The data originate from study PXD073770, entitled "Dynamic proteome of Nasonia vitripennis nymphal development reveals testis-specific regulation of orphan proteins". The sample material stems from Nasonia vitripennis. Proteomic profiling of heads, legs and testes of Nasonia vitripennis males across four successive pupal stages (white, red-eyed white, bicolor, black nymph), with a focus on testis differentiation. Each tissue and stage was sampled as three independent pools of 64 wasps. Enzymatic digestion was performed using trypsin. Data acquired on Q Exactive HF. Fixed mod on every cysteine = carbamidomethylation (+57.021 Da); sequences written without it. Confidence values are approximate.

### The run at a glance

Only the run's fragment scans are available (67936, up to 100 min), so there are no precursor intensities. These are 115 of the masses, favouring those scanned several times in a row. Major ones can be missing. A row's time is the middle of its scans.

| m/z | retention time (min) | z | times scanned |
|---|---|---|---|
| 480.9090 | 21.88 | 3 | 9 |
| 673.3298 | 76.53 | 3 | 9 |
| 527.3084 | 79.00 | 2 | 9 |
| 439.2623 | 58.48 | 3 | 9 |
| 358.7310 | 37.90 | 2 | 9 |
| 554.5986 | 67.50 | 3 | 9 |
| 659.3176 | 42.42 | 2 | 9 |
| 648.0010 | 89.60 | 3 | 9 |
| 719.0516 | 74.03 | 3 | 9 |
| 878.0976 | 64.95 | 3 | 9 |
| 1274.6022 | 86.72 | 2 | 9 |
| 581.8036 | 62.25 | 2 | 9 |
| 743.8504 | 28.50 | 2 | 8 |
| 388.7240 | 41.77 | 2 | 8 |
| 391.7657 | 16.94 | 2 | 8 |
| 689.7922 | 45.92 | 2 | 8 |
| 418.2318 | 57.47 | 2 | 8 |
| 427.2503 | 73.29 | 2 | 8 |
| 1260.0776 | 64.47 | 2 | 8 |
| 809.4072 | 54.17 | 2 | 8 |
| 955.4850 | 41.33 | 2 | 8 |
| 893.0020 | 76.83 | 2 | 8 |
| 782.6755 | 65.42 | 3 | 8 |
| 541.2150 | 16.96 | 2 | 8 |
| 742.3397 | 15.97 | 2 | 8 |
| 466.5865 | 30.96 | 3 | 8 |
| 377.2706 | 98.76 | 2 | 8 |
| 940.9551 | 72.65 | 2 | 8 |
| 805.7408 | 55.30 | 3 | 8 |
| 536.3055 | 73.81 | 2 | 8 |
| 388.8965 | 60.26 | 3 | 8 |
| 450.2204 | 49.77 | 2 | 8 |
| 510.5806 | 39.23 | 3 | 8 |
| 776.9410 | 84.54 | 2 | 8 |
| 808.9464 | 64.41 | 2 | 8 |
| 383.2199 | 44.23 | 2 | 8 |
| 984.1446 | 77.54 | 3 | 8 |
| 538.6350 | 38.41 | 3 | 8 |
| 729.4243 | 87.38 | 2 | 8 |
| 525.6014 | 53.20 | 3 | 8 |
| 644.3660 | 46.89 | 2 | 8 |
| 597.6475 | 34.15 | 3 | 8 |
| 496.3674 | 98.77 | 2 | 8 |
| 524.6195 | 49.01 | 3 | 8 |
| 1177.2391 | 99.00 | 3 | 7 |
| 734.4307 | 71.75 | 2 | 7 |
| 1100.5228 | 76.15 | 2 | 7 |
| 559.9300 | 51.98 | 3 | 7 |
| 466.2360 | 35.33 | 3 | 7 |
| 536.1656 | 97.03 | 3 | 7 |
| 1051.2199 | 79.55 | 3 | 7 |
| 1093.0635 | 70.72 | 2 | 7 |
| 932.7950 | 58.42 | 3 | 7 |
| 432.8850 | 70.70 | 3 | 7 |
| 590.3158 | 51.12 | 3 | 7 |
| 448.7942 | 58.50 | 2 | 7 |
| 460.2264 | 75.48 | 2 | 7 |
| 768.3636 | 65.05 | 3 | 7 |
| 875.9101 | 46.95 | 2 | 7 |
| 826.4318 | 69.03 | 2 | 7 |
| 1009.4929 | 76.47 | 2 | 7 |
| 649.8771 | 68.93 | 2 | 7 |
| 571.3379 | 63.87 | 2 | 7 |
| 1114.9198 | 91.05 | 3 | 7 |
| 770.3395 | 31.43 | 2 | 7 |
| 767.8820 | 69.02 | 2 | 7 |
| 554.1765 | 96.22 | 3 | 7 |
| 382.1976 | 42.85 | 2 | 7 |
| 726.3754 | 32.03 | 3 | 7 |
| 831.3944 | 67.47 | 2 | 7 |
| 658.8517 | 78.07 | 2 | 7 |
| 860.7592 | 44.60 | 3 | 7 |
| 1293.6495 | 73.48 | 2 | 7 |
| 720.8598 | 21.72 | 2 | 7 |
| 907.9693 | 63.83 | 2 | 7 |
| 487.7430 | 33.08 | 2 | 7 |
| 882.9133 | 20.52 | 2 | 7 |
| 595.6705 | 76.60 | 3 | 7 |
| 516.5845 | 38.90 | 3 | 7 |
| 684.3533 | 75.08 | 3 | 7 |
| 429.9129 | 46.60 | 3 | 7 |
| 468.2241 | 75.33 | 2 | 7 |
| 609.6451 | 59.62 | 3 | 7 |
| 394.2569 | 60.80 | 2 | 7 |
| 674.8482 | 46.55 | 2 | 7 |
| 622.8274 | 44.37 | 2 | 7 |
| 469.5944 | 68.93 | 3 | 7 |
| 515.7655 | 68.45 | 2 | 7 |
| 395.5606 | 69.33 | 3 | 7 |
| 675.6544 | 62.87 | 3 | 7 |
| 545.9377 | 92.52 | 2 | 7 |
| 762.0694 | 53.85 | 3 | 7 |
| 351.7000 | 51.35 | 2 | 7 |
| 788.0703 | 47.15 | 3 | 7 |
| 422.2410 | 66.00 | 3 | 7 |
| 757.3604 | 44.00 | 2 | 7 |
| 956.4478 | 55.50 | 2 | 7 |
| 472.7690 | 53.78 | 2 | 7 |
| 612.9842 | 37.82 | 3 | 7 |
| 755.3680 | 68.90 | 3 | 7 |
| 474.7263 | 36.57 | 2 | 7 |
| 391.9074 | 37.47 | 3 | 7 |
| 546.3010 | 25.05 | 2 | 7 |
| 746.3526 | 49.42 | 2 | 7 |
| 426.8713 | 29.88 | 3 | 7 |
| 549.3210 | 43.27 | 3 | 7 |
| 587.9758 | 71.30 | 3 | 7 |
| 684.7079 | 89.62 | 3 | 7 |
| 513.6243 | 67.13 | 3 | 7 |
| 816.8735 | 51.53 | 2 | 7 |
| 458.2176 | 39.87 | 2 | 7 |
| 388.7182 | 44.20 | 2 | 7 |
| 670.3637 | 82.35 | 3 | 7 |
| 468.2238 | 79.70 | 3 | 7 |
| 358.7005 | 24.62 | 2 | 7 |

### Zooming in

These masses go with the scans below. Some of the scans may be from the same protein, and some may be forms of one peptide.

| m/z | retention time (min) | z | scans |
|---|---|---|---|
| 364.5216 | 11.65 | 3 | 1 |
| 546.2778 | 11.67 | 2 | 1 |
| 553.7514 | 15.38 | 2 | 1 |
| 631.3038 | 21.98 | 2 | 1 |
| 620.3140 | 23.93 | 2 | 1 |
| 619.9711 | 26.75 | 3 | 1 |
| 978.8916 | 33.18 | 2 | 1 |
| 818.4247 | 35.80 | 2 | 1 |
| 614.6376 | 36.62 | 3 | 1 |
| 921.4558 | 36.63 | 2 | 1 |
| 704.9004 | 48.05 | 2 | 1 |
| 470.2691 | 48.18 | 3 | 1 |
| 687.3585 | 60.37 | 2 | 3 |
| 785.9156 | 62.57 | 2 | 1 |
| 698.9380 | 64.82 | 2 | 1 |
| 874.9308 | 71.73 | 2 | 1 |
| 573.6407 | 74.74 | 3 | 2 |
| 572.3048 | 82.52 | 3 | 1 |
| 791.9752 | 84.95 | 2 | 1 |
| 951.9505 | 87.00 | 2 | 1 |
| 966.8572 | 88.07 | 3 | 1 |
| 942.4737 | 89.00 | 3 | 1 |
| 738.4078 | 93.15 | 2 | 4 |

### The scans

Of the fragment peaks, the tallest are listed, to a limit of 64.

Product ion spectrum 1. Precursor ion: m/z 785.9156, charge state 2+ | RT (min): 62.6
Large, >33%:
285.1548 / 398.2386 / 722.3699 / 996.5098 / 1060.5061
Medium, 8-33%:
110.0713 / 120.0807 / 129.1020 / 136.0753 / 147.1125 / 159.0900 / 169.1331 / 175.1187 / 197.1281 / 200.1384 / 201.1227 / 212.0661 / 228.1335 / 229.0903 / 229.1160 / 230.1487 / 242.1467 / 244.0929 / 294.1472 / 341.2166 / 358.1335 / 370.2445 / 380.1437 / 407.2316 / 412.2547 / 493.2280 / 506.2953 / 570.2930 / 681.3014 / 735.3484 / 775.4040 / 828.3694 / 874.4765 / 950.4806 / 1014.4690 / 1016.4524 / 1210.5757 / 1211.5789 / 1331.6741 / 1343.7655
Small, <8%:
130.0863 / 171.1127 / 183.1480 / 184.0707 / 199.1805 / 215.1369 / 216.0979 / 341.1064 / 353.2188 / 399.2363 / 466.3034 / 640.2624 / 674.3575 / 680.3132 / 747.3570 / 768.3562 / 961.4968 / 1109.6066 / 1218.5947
Interpretation: AVNLLPEVPM(+15.99)QTSR, 90%
Marked peaks: 1060.5061 y9; 996.5098 y9-CH4SO; 285.1548 b3; 398.2386 b4; 175.1187 y1; 370.2445 a4; 735.3484 y6; 171.1127 b2

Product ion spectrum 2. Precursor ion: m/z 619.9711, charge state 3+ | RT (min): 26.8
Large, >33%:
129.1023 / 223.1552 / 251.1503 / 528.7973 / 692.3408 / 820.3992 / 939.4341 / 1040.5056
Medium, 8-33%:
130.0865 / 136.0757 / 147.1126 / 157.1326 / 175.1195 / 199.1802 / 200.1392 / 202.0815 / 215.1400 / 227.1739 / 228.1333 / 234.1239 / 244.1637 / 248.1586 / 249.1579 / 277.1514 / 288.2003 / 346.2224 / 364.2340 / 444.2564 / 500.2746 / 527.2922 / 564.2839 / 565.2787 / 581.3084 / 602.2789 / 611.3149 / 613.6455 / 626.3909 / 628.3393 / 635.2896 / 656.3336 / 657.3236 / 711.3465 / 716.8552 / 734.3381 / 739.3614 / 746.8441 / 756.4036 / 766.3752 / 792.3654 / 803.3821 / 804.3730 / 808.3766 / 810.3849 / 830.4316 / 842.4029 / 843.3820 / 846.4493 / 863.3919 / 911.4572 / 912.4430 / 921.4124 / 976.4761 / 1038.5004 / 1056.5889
Interpretation: IIQHCGTEVQQEM(+15.99)LR, 99%
Marked peaks: 939.4341 b8; 692.3408 y5; 820.3992 y6; 199.1802 a2; 175.1195 y1; 628.3393 y5-CH4SO; 564.2839 y4; 756.4036 y6-CH4SO; 803.3821 y6-NH3; 1038.5004 b9; 842.4029 b14 2+; 288.2003 y2; 227.1739 b2; 810.3849 b7; 921.4124 b8-H2O; 635.2896 b5-NH3

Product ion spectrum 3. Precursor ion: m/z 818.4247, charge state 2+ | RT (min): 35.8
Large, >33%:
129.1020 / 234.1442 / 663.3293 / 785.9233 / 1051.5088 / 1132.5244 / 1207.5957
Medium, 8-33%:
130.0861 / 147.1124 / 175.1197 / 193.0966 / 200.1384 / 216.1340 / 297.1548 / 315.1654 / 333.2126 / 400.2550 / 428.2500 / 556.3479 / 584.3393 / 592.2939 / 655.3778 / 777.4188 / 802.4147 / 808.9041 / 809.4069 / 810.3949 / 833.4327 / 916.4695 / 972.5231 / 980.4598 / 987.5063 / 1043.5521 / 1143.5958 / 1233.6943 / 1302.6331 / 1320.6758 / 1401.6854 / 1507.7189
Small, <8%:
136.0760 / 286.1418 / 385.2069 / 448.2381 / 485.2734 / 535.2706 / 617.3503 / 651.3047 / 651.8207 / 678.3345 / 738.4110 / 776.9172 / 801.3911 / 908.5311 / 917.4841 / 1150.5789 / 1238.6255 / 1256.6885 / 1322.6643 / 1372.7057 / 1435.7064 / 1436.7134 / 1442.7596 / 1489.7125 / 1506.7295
Interpretation: unknown
Seems to contain ions of: KADIGVAM(+15.99)GIAGSDVSK (2+, m/z 817.92): 147.1124 y1; 200.1384 b2; 234.1442 y2; 315.1654 b3; 333.2126 y3; 428.2500 b4; 448.2381 y4; 485.2734 b5; 535.2706 y5; 584.3393 b6; 592.2939 y6; 655.3778 b7; 663.3293 y7; 802.4147 b8; 833.4327 y9; 972.5231 b10; 1043.5521 b11; 1051.5088 y11; 1150.5789 y12; 1207.5957 y13; 1302.6331 b14; 1320.6758 y14; 1435.7064 y15

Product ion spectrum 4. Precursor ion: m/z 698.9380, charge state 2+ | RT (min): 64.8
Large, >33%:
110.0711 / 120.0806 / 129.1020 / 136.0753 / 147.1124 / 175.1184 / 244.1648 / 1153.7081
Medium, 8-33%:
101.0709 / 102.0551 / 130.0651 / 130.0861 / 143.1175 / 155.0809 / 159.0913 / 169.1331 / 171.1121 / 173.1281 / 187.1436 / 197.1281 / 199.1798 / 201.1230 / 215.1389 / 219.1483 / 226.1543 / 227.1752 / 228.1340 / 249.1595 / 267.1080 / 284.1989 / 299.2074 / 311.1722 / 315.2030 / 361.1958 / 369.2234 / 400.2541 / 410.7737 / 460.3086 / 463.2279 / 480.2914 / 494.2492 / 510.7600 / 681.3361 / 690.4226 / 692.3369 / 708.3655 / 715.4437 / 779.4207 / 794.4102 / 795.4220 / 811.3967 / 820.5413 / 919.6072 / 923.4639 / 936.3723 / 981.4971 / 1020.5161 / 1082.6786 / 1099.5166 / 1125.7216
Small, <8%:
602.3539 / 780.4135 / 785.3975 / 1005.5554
Interpretation: RPLVLQLVYAPK, 99%
Marked peaks: 244.1648 y2; 136.0753 Imm-Y; 129.1020 y1-H2O; 1153.7081 b10; 147.1124 y1; 1125.7216 a10; 919.6072 b8; 315.2030 y3; 226.1543 y2-H2O; 130.0861 y1-NH3; 101.0709 Imm-Q; 1082.6786 b9; 410.7737 b7 2+; 820.5413 b7; 460.3086 b8 2+; 690.4226 y6

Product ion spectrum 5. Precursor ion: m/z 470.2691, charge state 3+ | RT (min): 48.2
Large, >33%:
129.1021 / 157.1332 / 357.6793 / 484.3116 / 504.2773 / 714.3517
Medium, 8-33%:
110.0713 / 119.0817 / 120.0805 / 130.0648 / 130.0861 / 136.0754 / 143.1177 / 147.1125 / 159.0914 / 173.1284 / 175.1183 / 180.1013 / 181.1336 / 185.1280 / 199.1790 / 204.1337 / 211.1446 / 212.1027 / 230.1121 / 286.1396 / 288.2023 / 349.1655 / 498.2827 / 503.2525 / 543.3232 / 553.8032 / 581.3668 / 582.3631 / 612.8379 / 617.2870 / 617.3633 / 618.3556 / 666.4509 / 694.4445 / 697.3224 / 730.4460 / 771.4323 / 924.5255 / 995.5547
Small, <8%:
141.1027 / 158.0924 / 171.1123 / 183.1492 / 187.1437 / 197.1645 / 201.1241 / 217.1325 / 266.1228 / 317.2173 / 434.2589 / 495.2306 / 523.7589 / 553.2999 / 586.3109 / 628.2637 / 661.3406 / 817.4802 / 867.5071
Interpretation: ALTQAGHIISEIR, 99%
Marked peaks: 157.1332 a2; 504.2773 y4; 730.4460 y6; 612.8379 y11 2+; 288.2023 y2; 617.3633 y5; 185.1280 b2; 175.1183 y1; 110.0713 Imm-H; 995.5547 y9; 553.8032 y10-NH3 2+; 498.2827 y9 2+; 924.5255 y8; 266.1228 AGH internal; 867.5071 y7; 434.2589 y7 2+; 661.3406 b7-H2O; 553.2999 y10-H2O 2+; 158.0924 y1-NH3
Looks chimeric with: KIEIPLPNEQAR (3+, m/z 469.94): 484.3116 b4; 581.3668 b5; 694.4445 b6; 714.3517 y6

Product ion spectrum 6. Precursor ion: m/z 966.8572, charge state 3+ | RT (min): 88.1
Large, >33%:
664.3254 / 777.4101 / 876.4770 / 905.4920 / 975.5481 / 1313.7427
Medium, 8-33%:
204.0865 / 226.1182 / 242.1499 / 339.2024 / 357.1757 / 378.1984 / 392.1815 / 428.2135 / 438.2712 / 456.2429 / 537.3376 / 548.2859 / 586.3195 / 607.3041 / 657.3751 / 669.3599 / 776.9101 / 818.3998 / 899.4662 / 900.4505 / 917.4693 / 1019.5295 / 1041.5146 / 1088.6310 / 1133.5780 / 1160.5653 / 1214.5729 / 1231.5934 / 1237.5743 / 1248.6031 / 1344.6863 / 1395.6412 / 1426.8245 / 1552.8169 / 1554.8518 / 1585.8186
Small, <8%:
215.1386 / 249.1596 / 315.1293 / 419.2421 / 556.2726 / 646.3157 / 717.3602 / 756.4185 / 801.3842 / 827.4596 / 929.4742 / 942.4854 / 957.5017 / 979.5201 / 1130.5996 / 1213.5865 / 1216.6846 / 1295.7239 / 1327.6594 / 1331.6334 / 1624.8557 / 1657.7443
Interpretation: LQDVFNTVGADAIQLPQIVVLGTQSSGK, 99%
Marked peaks: 1313.7427 y13; 664.3254 y7; 777.4101 y8; 876.4770 y9; 975.5481 y10; 226.1182 PQ internal; 339.2024 QLP internal; 657.3751 y13 2+; 1088.6310 y11; 242.1499 b2; 1231.5934 b12; 438.2712 PQIV internal; 917.4693 b8; 357.1757 b3; 607.3041 y6; 900.4505 b8-NH3; 1426.8245 y14; 1160.5653 b11; 818.3998 b7; 1585.8186 b15; 378.1984 y4; 1214.5729 b12-NH3; 456.2429 b4; 1344.6863 b13; 537.3376 PQIVV internal; 428.2135 DAIQ internal; 899.4662 b8-H2O; 1327.6594 b13-NH3; 646.3157 y7-H2O; 1213.5865 b12-H2O; 801.3842 b7-NH3; 1216.6846 y12; 1295.7239 y13-H2O; 315.1293 GADA internal; 717.3602 b6

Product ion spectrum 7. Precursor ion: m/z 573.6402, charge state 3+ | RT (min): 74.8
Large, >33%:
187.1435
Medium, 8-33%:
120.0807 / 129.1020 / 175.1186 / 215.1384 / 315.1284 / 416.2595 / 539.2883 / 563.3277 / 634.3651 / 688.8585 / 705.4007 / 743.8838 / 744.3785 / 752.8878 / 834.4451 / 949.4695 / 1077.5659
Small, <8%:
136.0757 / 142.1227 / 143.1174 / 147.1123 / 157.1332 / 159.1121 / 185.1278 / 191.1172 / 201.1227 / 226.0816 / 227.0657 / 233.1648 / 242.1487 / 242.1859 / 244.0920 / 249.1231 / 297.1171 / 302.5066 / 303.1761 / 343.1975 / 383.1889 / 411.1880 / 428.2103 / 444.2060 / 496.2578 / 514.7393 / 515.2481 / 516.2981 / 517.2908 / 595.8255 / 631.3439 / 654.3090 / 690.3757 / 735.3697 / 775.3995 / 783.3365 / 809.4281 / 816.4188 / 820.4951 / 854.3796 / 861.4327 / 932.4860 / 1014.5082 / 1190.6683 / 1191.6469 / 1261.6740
Interpretation: TIQDALKDEAAFLQR, 99%
Marked peaks: 187.1435 a2; 744.3785 y13-NH3 2+; 949.4695 y8; 563.3277 y4; 752.8878 y13 2+; 743.8838 y13-H2O 2+; 634.3651 y5; 1077.5659 y9; 215.1384 b2; 120.0807 Imm-F; 416.2595 y3; 705.4007 y6; 834.4451 y7; 315.1284 QDA internal; 539.2883 y9 2+; 175.1186 y1; 688.8585 y12 2+; 303.1761 y2; 244.0920 QD internal; 631.3439 y11 2+; 595.8255 y10 2+; 242.1487 IQ internal; 157.1332 AL-CO internal; 1261.6740 y11; 1014.5082 b9; 428.2103 IQDA internal; 242.1859 LK internal; 444.2060 KDEA internal; 343.1975 b3; 809.4281 y14 2+; 185.1278 AL internal

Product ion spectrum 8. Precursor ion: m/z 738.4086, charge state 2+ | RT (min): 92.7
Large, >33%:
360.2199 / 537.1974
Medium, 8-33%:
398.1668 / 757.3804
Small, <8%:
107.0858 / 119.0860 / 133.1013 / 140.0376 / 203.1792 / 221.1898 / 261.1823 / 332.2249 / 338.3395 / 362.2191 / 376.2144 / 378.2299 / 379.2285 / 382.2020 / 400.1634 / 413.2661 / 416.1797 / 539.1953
Interpretation: no peptide assigned

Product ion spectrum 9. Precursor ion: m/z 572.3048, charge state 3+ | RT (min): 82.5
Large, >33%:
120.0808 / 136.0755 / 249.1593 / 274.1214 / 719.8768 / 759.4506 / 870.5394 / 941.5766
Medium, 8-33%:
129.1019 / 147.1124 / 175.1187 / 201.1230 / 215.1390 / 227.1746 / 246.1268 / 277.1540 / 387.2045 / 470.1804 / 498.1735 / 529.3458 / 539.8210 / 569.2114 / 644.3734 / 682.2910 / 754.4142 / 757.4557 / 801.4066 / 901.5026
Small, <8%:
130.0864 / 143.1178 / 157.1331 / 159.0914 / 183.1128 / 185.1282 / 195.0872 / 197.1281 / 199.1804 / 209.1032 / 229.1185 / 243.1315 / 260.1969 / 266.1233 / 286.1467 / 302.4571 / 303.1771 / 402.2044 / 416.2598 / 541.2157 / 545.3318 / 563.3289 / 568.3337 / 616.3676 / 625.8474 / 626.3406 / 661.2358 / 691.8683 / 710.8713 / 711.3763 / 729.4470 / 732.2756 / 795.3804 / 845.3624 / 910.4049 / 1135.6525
Interpretation: LYGMDGHALIDLLQR, 99%
Marked peaks: 136.0755 Imm-Y; 249.1593 a2; 719.8768 y13 2+; 941.5766 y8; 870.5394 y7; 529.3458 y4; 757.4557 y6; 801.4066 y14 2+; 644.3734 y5; 175.1187 y1; 201.1230 ID-CO internal; 539.8210 y9 2+; 277.1540 b2; 227.1746 LI internal; 199.1804 LI-CO internal; 625.8474 y11 2+; 416.2598 y3; 568.3337 y10 2+; 711.3763 y13-H2O 2+ M+1; 303.1771 y2; 1135.6525 y10; 195.0872 GH internal; 185.1282 AL internal; 710.8713 y13-H2O 2+; 157.1331 AL-CO internal; 845.3624 b8; 266.1233 GHA internal; 209.1032 HA internal; 229.1185 ID internal

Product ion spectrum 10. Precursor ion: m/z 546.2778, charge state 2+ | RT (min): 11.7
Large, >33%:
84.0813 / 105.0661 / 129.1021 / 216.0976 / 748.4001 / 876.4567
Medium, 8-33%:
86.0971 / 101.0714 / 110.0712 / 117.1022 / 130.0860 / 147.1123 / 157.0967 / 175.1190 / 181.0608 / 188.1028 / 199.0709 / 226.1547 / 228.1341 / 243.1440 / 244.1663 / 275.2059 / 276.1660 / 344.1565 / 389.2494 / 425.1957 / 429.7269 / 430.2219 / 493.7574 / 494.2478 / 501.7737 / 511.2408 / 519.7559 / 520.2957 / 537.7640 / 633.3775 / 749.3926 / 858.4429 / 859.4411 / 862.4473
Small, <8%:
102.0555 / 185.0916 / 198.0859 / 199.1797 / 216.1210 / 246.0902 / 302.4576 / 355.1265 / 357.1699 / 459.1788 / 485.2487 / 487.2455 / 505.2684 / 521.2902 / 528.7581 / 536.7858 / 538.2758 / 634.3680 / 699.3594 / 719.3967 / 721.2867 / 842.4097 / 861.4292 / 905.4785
Interpretation: SQQDIMNKK, 99%
Marked peaks: 216.0976 b2; 129.1021 y1-H2O; 876.4567 y7; 84.0813 Imm-K-NH3; 748.4001 y6; 147.1123 y1; 859.4411 y7-NH3; 520.2957 y4; 86.0971 Imm-L/I; 101.0714 Imm-Q; 494.2478 y8-NH3 2+; 633.3775 y5; 389.2494 y3; 199.0709 b2-NH3; 130.0860 y1-NH3; 275.2059 y2; 188.1028 a2; 430.2219 y7-NH3 2+; 429.7269 y7-H2O 2+; 493.7574 y8-H2O 2+; 537.7640 parent-NH3 2+; 243.1440 NK internal; 858.4429 y7-H2O; 344.1565 b3; 198.0859 b2-H2O; 459.1788 b4; 246.0902 MN internal

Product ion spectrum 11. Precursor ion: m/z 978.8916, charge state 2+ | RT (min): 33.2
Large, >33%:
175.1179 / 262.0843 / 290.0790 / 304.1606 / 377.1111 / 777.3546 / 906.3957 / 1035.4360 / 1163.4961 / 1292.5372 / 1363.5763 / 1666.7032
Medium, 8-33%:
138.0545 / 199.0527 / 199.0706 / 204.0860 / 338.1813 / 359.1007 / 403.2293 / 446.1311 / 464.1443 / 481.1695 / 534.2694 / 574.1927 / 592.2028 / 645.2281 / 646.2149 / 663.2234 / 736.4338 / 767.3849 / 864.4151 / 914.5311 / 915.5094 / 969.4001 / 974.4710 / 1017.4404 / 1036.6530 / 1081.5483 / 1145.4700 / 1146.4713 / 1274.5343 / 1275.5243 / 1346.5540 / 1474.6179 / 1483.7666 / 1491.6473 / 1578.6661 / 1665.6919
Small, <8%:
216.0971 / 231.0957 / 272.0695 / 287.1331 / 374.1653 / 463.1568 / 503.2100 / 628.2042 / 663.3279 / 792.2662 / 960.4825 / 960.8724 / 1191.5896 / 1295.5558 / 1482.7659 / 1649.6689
Interpretation: no reliable match

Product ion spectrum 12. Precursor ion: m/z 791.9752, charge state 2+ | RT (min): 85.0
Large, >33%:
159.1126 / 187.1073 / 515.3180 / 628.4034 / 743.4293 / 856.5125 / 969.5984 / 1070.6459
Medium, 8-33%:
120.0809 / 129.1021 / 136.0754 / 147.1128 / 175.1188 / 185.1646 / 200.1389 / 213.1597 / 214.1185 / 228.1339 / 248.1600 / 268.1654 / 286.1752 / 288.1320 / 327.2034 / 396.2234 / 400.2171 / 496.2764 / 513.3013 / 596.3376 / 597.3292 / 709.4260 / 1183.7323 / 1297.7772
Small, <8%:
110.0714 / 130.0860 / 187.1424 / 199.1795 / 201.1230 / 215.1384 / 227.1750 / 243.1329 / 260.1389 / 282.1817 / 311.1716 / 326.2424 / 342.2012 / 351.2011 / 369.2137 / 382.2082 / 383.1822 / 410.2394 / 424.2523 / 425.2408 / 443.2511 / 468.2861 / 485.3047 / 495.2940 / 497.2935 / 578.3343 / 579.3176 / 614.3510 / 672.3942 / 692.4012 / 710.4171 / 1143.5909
Interpretation: SVVNLTLIDLPGITK, 99%
Marked peaks: 515.3180 y5; 1070.6459 y10; 187.1073 b2; 856.5125 y8; 969.5984 y9; 159.1126 a2; 743.4293 y7; 628.4034 y6; 214.1185 VN internal; 1297.7772 y12; 400.2171 b4; 248.1600 y2; 513.3013 b5; 1183.7323 y11; 129.1021 y1-H2O; 286.1752 b3; 228.1339 NL internal; 200.1389 NL-CO internal; 496.2764 b5-NH3; 268.1654 b3-H2O; 327.2034 VNL internal; 596.3376 b6-H2O; 709.4260 b7-H2O; 597.3292 b6-NH3; 147.1128 y1; 369.2137 PGIT internal; 215.1384 LT internal; 199.1795 LI-CO internal; 227.1750 LI internal; 614.3510 b6; 495.2940 b5-H2O; 187.1424 LT-CO internal; 382.2082 b4-H2O; 443.2511 TLID internal; 130.0860 y1-NH3; 342.2012 LID internal; 485.3047 y9 2+

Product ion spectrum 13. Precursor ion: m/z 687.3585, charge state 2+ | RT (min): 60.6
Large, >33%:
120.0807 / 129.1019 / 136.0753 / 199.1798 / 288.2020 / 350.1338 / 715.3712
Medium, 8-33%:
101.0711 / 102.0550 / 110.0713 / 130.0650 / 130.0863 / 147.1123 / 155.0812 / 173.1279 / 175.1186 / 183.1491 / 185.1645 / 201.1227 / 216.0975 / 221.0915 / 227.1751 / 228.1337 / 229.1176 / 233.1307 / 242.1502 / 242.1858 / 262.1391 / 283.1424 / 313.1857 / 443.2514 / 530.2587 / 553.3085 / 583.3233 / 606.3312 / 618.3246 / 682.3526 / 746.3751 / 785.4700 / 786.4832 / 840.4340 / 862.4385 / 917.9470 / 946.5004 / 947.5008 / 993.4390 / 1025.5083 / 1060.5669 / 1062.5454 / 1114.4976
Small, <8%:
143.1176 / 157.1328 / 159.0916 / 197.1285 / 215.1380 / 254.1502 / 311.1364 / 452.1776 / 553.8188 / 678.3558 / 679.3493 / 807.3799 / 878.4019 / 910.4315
Interpretation: unknown
Seems to contain ions of: YGEYFPGTGDLR (2+, m/z 687.82): 175.1186 y1; 221.0915 b2; 288.2020 y2; 350.1338 b3; 618.3246 y6; 715.3712 y7; 862.4385 y8; 1025.5083 y9

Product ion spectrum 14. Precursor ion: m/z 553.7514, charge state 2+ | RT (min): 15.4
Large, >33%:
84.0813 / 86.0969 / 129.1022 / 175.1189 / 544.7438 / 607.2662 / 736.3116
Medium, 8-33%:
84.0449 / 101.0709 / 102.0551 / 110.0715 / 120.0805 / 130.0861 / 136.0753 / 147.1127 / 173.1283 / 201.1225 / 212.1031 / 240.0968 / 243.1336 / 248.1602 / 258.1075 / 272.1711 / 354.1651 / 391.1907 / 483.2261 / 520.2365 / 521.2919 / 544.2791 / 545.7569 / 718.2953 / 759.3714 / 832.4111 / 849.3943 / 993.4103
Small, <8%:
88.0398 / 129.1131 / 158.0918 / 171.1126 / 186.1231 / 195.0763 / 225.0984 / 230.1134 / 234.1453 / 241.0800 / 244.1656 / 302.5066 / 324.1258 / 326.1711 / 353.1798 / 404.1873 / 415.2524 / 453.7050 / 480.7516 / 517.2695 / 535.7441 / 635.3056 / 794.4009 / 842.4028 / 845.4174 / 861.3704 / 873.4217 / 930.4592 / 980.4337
Interpretation: QEIESETDR, 99%
Marked peaks: 86.0969 Imm-L/I; 544.7438 parent-H2O 2+; 175.1189 y1; 607.2662 y5; 736.3116 y6; 849.3943 y7; 240.0968 b2-H2O; 84.0449 Imm-E-H2O; 101.0709 a1; 718.2953 y6-H2O; 354.1651 b3-NH3; 391.1907 y3; 258.1075 b2; 102.0551 Imm-E; 520.2365 y4; 243.1336 EI internal; 241.0800 b2-NH3; 88.0398 Imm-D; 230.1134 a2; 129.1131 Imm-R; 158.0918 y1-NH3; 353.1798 b3-H2O

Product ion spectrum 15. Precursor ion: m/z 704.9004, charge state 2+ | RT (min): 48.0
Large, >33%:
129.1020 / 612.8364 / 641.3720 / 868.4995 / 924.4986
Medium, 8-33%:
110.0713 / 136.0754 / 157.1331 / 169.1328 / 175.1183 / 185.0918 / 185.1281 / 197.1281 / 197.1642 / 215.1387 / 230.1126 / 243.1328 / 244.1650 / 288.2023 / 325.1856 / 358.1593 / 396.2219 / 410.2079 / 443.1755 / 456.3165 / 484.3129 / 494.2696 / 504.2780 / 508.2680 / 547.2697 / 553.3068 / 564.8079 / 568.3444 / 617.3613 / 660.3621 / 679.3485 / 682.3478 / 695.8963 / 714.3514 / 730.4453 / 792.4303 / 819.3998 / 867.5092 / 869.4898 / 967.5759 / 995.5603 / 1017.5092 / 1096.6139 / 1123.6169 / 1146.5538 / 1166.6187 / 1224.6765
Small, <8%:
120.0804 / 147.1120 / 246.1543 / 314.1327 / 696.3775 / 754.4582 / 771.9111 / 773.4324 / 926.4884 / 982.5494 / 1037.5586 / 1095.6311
Same neutral mass as scan 5, in a different charge state and at about the same time. Recurring here: scan 5's y1, y2, y4, y5, y6, y7, y9 and y11 2+.
Interpretation: ALTQAGHIISEIR, 99%
Marked peaks: 612.8364 y11 2+; 995.5603 y9; 288.2023 y2; 175.1183 y1; 157.1331 a2; 617.3613 y5; 185.1281 b2; 110.0713 Imm-H; 730.4453 y6; 867.5092 y7; 1224.6765 y11; 504.2780 y4; 679.3485 b7; 553.3068 y10-H2O 2+; 1123.6169 y10; 695.8963 parent-H2O 2+; 792.4303 b8; 396.2219 b4-H2O; 696.3775 parent-NH3 2+
Looks chimeric with: SPEEVNIPLQQR (2+, m/z 705.37): 185.0918 b2; 314.1327 b3; 443.1755 b4; 641.3720 y5; 754.4582 y6; 868.4995 y7; 1096.6139 y9

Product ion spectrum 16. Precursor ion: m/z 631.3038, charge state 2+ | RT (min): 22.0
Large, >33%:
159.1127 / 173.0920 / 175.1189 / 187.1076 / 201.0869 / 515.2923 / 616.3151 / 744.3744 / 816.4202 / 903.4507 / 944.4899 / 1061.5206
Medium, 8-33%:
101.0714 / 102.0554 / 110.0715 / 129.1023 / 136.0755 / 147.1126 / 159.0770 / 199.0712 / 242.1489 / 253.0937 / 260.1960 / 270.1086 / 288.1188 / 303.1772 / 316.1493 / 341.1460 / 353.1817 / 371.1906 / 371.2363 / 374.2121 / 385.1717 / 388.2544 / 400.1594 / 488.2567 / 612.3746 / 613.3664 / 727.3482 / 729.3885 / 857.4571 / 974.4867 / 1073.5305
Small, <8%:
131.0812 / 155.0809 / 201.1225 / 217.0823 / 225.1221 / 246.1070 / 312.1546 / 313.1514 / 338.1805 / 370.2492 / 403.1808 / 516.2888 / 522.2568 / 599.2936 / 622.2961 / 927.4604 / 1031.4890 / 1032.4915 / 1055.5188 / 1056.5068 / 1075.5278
Interpretation: AESASSVDGSPVR, 99%
Marked peaks: 903.4507 y9; 201.0869 b2; 175.1189 y1; 1061.5206 y11; 816.4202 y8; 173.0920 a2; 515.2923 y5; 729.3885 y7; 270.1086 b3-H2O; 288.1188 b3; 974.4867 y10; 102.0554 Imm-E; 371.2363 y3; 341.1460 b4-H2O; 522.2568 y11-H2O 2+; 622.2961 parent-H2O 2+; 246.1070 SAS internal
Looks chimeric with: SVESLQQNAQR (2+, m/z 630.32): 187.1076 b2; 303.1772 y2; 316.1493 b3; 374.2121 y3; 403.1808 b4; 488.2567 y4; 616.3151 y5; 744.3744 y6; 857.4571 y7; 944.4899 y8; 1073.5305 y9

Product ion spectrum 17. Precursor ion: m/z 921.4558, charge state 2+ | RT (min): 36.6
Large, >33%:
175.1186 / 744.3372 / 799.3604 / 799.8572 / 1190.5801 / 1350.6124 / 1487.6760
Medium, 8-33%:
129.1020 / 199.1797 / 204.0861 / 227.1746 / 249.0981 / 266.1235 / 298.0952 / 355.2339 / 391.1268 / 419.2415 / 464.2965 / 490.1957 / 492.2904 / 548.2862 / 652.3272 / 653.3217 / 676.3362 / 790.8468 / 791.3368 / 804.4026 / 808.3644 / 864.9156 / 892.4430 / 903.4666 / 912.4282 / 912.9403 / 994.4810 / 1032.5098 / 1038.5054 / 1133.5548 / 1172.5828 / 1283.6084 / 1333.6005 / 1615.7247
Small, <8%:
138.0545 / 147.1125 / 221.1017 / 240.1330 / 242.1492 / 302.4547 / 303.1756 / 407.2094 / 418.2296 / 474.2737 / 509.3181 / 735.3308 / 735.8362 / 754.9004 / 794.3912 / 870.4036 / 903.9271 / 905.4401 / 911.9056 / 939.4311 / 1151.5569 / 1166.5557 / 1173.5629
Relative to scan 2, the neutral mass is about 15.99 Da lighter. Shared peaks include that scan's b2, b8, b9 and y1. Shifted by that mass: scan 2's y4 to 548.2862, y5 to 676.3362, y6 to 804.4026.
Interpretation: IIQHCGTEVQQEMLR, 99%
Marked peaks: 1350.6124 y11; 744.3372 y12 2+; 1190.5801 y10; 799.8572 y13-NH3 2+; 1487.6760 y12; 799.3604 y13-H2O 2+; 175.1186 y1; 912.9403 parent-NH3 2+; 903.4666 y7; 804.4026 y6; 1032.5098 y8; 652.3272 b5; 199.1797 a2; 492.2904 b4; 464.2965 a4; 808.3644 y13 2+; 864.9156 y14 2+; 355.2339 b3; 419.2415 y3; 1133.5548 y9; 227.1746 b2; 676.3362 y5; 1333.6005 y11-NH3; 266.1235 QH internal; 298.0952 HC internal; 1172.5828 y10-H2O; 1615.7247 y13; 548.2862 y4; 1038.5054 b9; 939.4311 b8; 1173.5629 y10-NH3; 735.8362 y12-H2O 2+ M+1; 1166.5557 b10; 242.1492 IQ internal; 735.3308 y12-H2O 2+; 474.2737 b4-H2O

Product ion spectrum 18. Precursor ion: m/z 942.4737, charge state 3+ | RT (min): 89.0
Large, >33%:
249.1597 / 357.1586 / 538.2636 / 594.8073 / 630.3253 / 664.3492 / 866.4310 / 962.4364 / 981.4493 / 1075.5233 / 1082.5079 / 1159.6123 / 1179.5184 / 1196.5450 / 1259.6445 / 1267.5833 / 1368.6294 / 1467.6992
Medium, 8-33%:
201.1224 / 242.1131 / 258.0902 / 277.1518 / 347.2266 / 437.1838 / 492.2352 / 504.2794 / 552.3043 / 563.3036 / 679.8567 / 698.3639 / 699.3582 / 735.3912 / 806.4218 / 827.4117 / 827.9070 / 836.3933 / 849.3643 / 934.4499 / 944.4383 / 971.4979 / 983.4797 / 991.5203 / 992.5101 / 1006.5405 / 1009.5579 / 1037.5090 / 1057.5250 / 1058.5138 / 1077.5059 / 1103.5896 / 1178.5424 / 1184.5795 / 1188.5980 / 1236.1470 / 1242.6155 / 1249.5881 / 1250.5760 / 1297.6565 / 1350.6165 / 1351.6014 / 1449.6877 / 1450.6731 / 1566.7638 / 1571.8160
Interpretation: YICNPNSIILAVVTANTDMATSESLK, 99%
Marked peaks: 1368.6294 y13; 1196.5450 y11; 1267.5833 y12; 1075.5233 b9; 1467.6992 y14; 962.4364 b8; 981.4493 y9; 1082.5079 y10; 249.1597 a2; 664.3492 y6; 866.4310 y8; 1259.6445 b11; 1179.5184 y11-NH3; 735.3912 y7; 1351.6014 y13-NH3; 563.3036 y5; 437.1838 b3; 1450.6731 y14-NH3; 1350.6165 y13-H2O; 347.2266 y3; 1188.5980 b10; 1057.5250 b9-H2O; 201.1224 SI internal; 277.1518 b2; 1178.5424 y11-H2O; 1242.6155 b11-NH3; 1249.5881 y12-H2O; 944.4383 b8-H2O; 1449.6877 y14-H2O; 1566.7638 y15; 934.4499 a8; 849.3643 b7

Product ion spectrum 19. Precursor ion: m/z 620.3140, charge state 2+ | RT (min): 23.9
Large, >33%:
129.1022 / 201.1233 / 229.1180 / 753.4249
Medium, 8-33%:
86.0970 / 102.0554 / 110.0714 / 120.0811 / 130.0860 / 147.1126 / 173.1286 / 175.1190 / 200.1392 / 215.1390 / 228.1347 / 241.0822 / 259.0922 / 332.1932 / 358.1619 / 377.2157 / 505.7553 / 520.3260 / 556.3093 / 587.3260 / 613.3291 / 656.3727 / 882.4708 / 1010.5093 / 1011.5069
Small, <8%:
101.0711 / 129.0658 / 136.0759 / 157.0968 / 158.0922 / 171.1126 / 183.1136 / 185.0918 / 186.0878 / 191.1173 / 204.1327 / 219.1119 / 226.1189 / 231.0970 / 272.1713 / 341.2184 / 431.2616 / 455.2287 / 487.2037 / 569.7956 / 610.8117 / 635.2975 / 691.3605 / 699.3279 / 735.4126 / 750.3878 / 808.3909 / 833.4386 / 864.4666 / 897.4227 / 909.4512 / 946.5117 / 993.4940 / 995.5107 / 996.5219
Interpretation: VEEEPPQVGQK, 99%
Marked peaks: 753.4249 y7; 229.1180 b2; 129.1022 y1-H2O; 201.1233 a2; 377.2157 y7 2+; 200.1392 QV-CO internal; 1011.5069 y9; 259.0922 EE internal; 147.1126 y1; 358.1619 b3; 228.1347 QV internal; 656.3727 y6; 102.0554 Imm-E; 241.0822 EE-H2O internal; 882.4708 y8; 130.0860 y1-NH3; 332.1932 y3; 101.0711 Imm-Q; 231.0970 EE-CO internal; 431.2616 y4; 157.0968 VG internal; 993.4940 y9-H2O; 487.2037 b4; 226.1189 PQ internal; 186.0878 GQ internal; 158.0922 GQ-CO internal

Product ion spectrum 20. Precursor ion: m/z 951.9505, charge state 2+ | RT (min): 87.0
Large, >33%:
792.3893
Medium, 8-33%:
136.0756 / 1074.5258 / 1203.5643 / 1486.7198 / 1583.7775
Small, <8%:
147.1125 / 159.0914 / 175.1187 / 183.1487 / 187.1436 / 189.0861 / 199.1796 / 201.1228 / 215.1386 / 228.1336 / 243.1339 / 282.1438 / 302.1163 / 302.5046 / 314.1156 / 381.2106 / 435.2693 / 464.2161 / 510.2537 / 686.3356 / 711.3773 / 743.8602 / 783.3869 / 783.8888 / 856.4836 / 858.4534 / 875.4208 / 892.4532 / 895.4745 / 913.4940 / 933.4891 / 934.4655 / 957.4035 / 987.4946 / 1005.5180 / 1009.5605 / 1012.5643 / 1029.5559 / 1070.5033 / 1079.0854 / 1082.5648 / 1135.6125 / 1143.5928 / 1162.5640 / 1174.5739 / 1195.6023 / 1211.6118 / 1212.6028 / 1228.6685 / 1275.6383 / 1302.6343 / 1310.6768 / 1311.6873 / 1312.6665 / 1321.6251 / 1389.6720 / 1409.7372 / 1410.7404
Interpretation: STMPPSVESEFFEFLR, 99%
Marked peaks: 792.3893 y13 2+; 1486.7198 y12; 1583.7775 y13; 1203.5643 y9; 1074.5258 y8; 743.8602 y12 2+; 175.1187 y1; 1389.6720 y11; 1302.6343 y10; 858.4534 y6; 302.1163 b3-H2O; 510.2537 PPSVE internal; 711.3773 y5; 783.8888 y13-NH3 2+; 282.1438 PPS internal; 783.3869 y13-H2O 2+; 189.0861 b2; 381.2106 PPSV internal; 435.2693 y3; 987.4946 y7; 686.3356 y11-H2O 2+

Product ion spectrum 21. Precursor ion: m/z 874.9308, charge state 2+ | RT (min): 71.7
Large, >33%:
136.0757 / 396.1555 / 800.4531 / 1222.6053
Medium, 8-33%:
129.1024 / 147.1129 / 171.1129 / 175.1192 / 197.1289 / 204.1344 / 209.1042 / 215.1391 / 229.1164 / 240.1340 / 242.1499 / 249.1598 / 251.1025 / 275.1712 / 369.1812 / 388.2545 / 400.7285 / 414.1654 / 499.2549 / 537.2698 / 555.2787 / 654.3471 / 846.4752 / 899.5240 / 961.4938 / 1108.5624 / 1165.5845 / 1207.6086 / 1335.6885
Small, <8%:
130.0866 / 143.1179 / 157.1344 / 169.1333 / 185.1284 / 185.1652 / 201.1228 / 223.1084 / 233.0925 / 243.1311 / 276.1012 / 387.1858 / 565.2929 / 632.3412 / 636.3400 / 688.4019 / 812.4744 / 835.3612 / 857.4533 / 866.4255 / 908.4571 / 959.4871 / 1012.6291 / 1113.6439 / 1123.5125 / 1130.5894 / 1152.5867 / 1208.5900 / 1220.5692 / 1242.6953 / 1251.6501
Interpretation: YSYIGGFDGTSNVLAGK, 99%
Marked peaks: 136.0757 Imm-Y; 1222.6053 y13; 396.1555 b3-H2O; 129.1024 y1-H2O; 414.1654 b3; 961.4938 y10; 242.1499 LAG internal; 846.4752 y9; 251.1025 b2; 1165.5845 y12; 275.1712 y3; 204.1344 y2; 388.2545 y4; 147.1129 y1; 171.1129 IG internal; 1335.6885 y14; 1108.5624 y11; 223.1084 a2; 233.0925 b2-H2O; 130.0866 y1-NH3; 688.4019 y7; 157.1344 LA-CO internal; 143.1179 IG-CO internal; 185.1284 LA internal

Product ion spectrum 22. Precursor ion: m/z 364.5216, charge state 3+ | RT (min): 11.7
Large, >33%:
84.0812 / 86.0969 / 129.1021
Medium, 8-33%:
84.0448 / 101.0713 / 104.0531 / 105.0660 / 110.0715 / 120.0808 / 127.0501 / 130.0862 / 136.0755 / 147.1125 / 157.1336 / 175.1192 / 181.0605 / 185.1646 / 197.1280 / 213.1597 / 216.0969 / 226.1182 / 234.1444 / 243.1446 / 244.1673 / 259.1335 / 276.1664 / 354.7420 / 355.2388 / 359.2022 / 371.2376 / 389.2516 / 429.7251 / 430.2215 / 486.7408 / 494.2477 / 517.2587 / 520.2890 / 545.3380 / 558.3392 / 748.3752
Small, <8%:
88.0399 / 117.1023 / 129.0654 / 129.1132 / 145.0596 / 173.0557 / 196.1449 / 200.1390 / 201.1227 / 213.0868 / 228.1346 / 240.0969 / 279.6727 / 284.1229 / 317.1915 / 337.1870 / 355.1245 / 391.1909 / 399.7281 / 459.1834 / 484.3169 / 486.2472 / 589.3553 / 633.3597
The same neutral mass as scan 10, at another charge and at about the same time. Recurring here: scan 10's b2, b4, y1, y3 and y4.
Interpretation: SQQDIMNKK, 99%
Marked peaks: 129.1021 y1-H2O; 86.0969 Imm-L/I; 84.0812 Imm-K-NH3; 147.1125 y1; 520.2890 y4; 430.2215 y7-NH3 2+; 389.2516 y3; 104.0531 Imm-M; 130.0862 y1-NH3; 216.0969 b2; 494.2477 y8-NH3 2+; 429.7251 y7-H2O 2+; 371.2376 y3-H2O; 84.0448 Imm-Q-NH3; 101.0713 Imm-Q; 317.1915 y5 2+; 459.1834 b4; 88.0399 Imm-D

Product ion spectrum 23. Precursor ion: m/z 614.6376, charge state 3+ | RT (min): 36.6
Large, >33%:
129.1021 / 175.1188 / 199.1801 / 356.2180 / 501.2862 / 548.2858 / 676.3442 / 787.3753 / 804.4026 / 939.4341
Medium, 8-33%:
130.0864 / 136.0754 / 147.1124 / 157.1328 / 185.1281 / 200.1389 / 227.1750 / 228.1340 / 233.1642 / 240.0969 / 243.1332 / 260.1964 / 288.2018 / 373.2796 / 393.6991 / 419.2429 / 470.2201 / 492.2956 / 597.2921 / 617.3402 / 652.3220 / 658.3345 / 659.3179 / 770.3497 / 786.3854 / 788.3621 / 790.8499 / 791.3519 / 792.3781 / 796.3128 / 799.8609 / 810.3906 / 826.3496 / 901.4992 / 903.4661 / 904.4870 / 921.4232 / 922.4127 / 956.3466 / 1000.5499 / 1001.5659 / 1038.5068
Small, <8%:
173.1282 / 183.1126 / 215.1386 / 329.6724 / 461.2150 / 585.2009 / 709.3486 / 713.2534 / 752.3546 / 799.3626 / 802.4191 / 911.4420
The same neutral mass as scan 17, in a different charge state and at about the same time. Shared peaks include that scan's b8, b9, y1, y3, y4, y5, y6 and y7.
Interpretation: IIQHCGTEVQQEMLR, 99%
Marked peaks: 676.3442 y5; 804.4026 y6; 939.4341 b8; 548.2858 y4; 787.3753 y6-NH3; 199.1801 a2; 175.1188 y1; 419.2429 y3; 903.4661 y7; 1038.5068 b9; 659.3179 y5-NH3; 288.2018 y2; 921.4232 b8-H2O; 227.1750 b2; 393.6991 y6-H2O 2+; 228.1340 VQ internal; 792.3781 b7-H2O; 810.3906 b7; 200.1389 VQ-CO internal; 786.3854 y6-H2O; 922.4127 b8-NH3; 470.2201 b8 2+; 658.3345 y5-H2O; 652.3220 b5; 492.2956 b4; 799.8609 y13-NH3 2+; 461.2150 b8-H2O 2+; 709.3486 b6; 329.6724 y5-H2O 2+; 799.3626 y13-H2O 2+; 911.4420 a8

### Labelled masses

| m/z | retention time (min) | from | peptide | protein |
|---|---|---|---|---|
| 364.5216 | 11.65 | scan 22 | SQQDIMNKK | dynamin GTPase (A0A7M7QNC8) |
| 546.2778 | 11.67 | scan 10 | SQQDIMNKK | dynamin GTPase (A0A7M7QNC8) |
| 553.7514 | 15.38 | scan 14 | QEIESETDR | dynamin GTPase (A0A7M7QNC8) |
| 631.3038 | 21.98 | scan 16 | AESASSVDGSPVR | dynamin GTPase (A0A7M7QNC8) |
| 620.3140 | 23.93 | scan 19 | VEEEPPQVGQK | Nicotinate phosphoribosyltransferase (A0A7M7QE81) |
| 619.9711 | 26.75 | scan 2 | IIQHCGTEVQQEM(+15.99)LR | dynamin GTPase (A0A7M7QNC8) |
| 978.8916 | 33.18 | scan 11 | unassigned | - |
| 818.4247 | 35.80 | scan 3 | unassigned | - |
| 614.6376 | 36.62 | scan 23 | IIQHCGTEVQQEMLR | dynamin GTPase (A0A7M7QNC8) |
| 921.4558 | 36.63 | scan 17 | IIQHCGTEVQQEMLR | dynamin GTPase (A0A7M7QNC8) |
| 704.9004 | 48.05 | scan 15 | ALTQAGHIISEIR | dynamin GTPase (A0A7M7QNC8) |
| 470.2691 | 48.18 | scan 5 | ALTQAGHIISEIR | dynamin GTPase (A0A7M7QNC8) |
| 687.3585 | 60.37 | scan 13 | unassigned | - |
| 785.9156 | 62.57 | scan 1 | AVNLLPEVPM(+15.99)QTSR | dynamin GTPase (A0A7M7QNC8) |
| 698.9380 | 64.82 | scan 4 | RPLVLQLVYAPK | dynamin GTPase (A0A7M7QNC8) |
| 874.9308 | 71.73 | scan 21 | YSYIGGFDGTSNVLAGK | Nicotinate phosphoribosyltransferase (A0A7M7QE81) |
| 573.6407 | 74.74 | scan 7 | TIQDALKDEAAFLQR | dynamin GTPase (A0A7M7QNC8) |
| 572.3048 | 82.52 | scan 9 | LYGMDGHALIDLLQR | Nicotinate phosphoribosyltransferase (A0A7M7QE81) |
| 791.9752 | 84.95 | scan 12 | SVVNLTLIDLPGITK | dynamin GTPase (A0A7M7QNC8) |
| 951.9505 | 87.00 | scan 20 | STMPPSVESEFFEFLR | Nicotinate phosphoribosyltransferase (A0A7M7QE81) |
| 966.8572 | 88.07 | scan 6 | LQDVFNTVGADAIQLPQIVVLGTQSSGK | dynamin GTPase (A0A7M7QNC8) |
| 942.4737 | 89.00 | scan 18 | YICNPNSIILAVVTANTDMATSESLK | dynamin GTPase (A0A7M7QNC8) |
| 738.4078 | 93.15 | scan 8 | unassigned | - |

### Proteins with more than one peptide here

- Scans 1, 2, 4, 5, 6, 7, 10, 12, 14, 15, 16, 17, 18, 22 and 23: 11 peptides of dynamin GTPase (A0A7M7QNC8). These scans cover residues 11-38, 61-72, 109-117, 138-152, 173-198, 248-271, 442-456, 583-595, 624-637 and 722-734 of its 739 residues.
- Scans 9, 19, 20 and 21: 4 peptides of Nicotinate phosphoribosyltransferase (A0A7M7QE81). These scans cover residues 147-162, 250-266 and 553-578 of its 671 residues.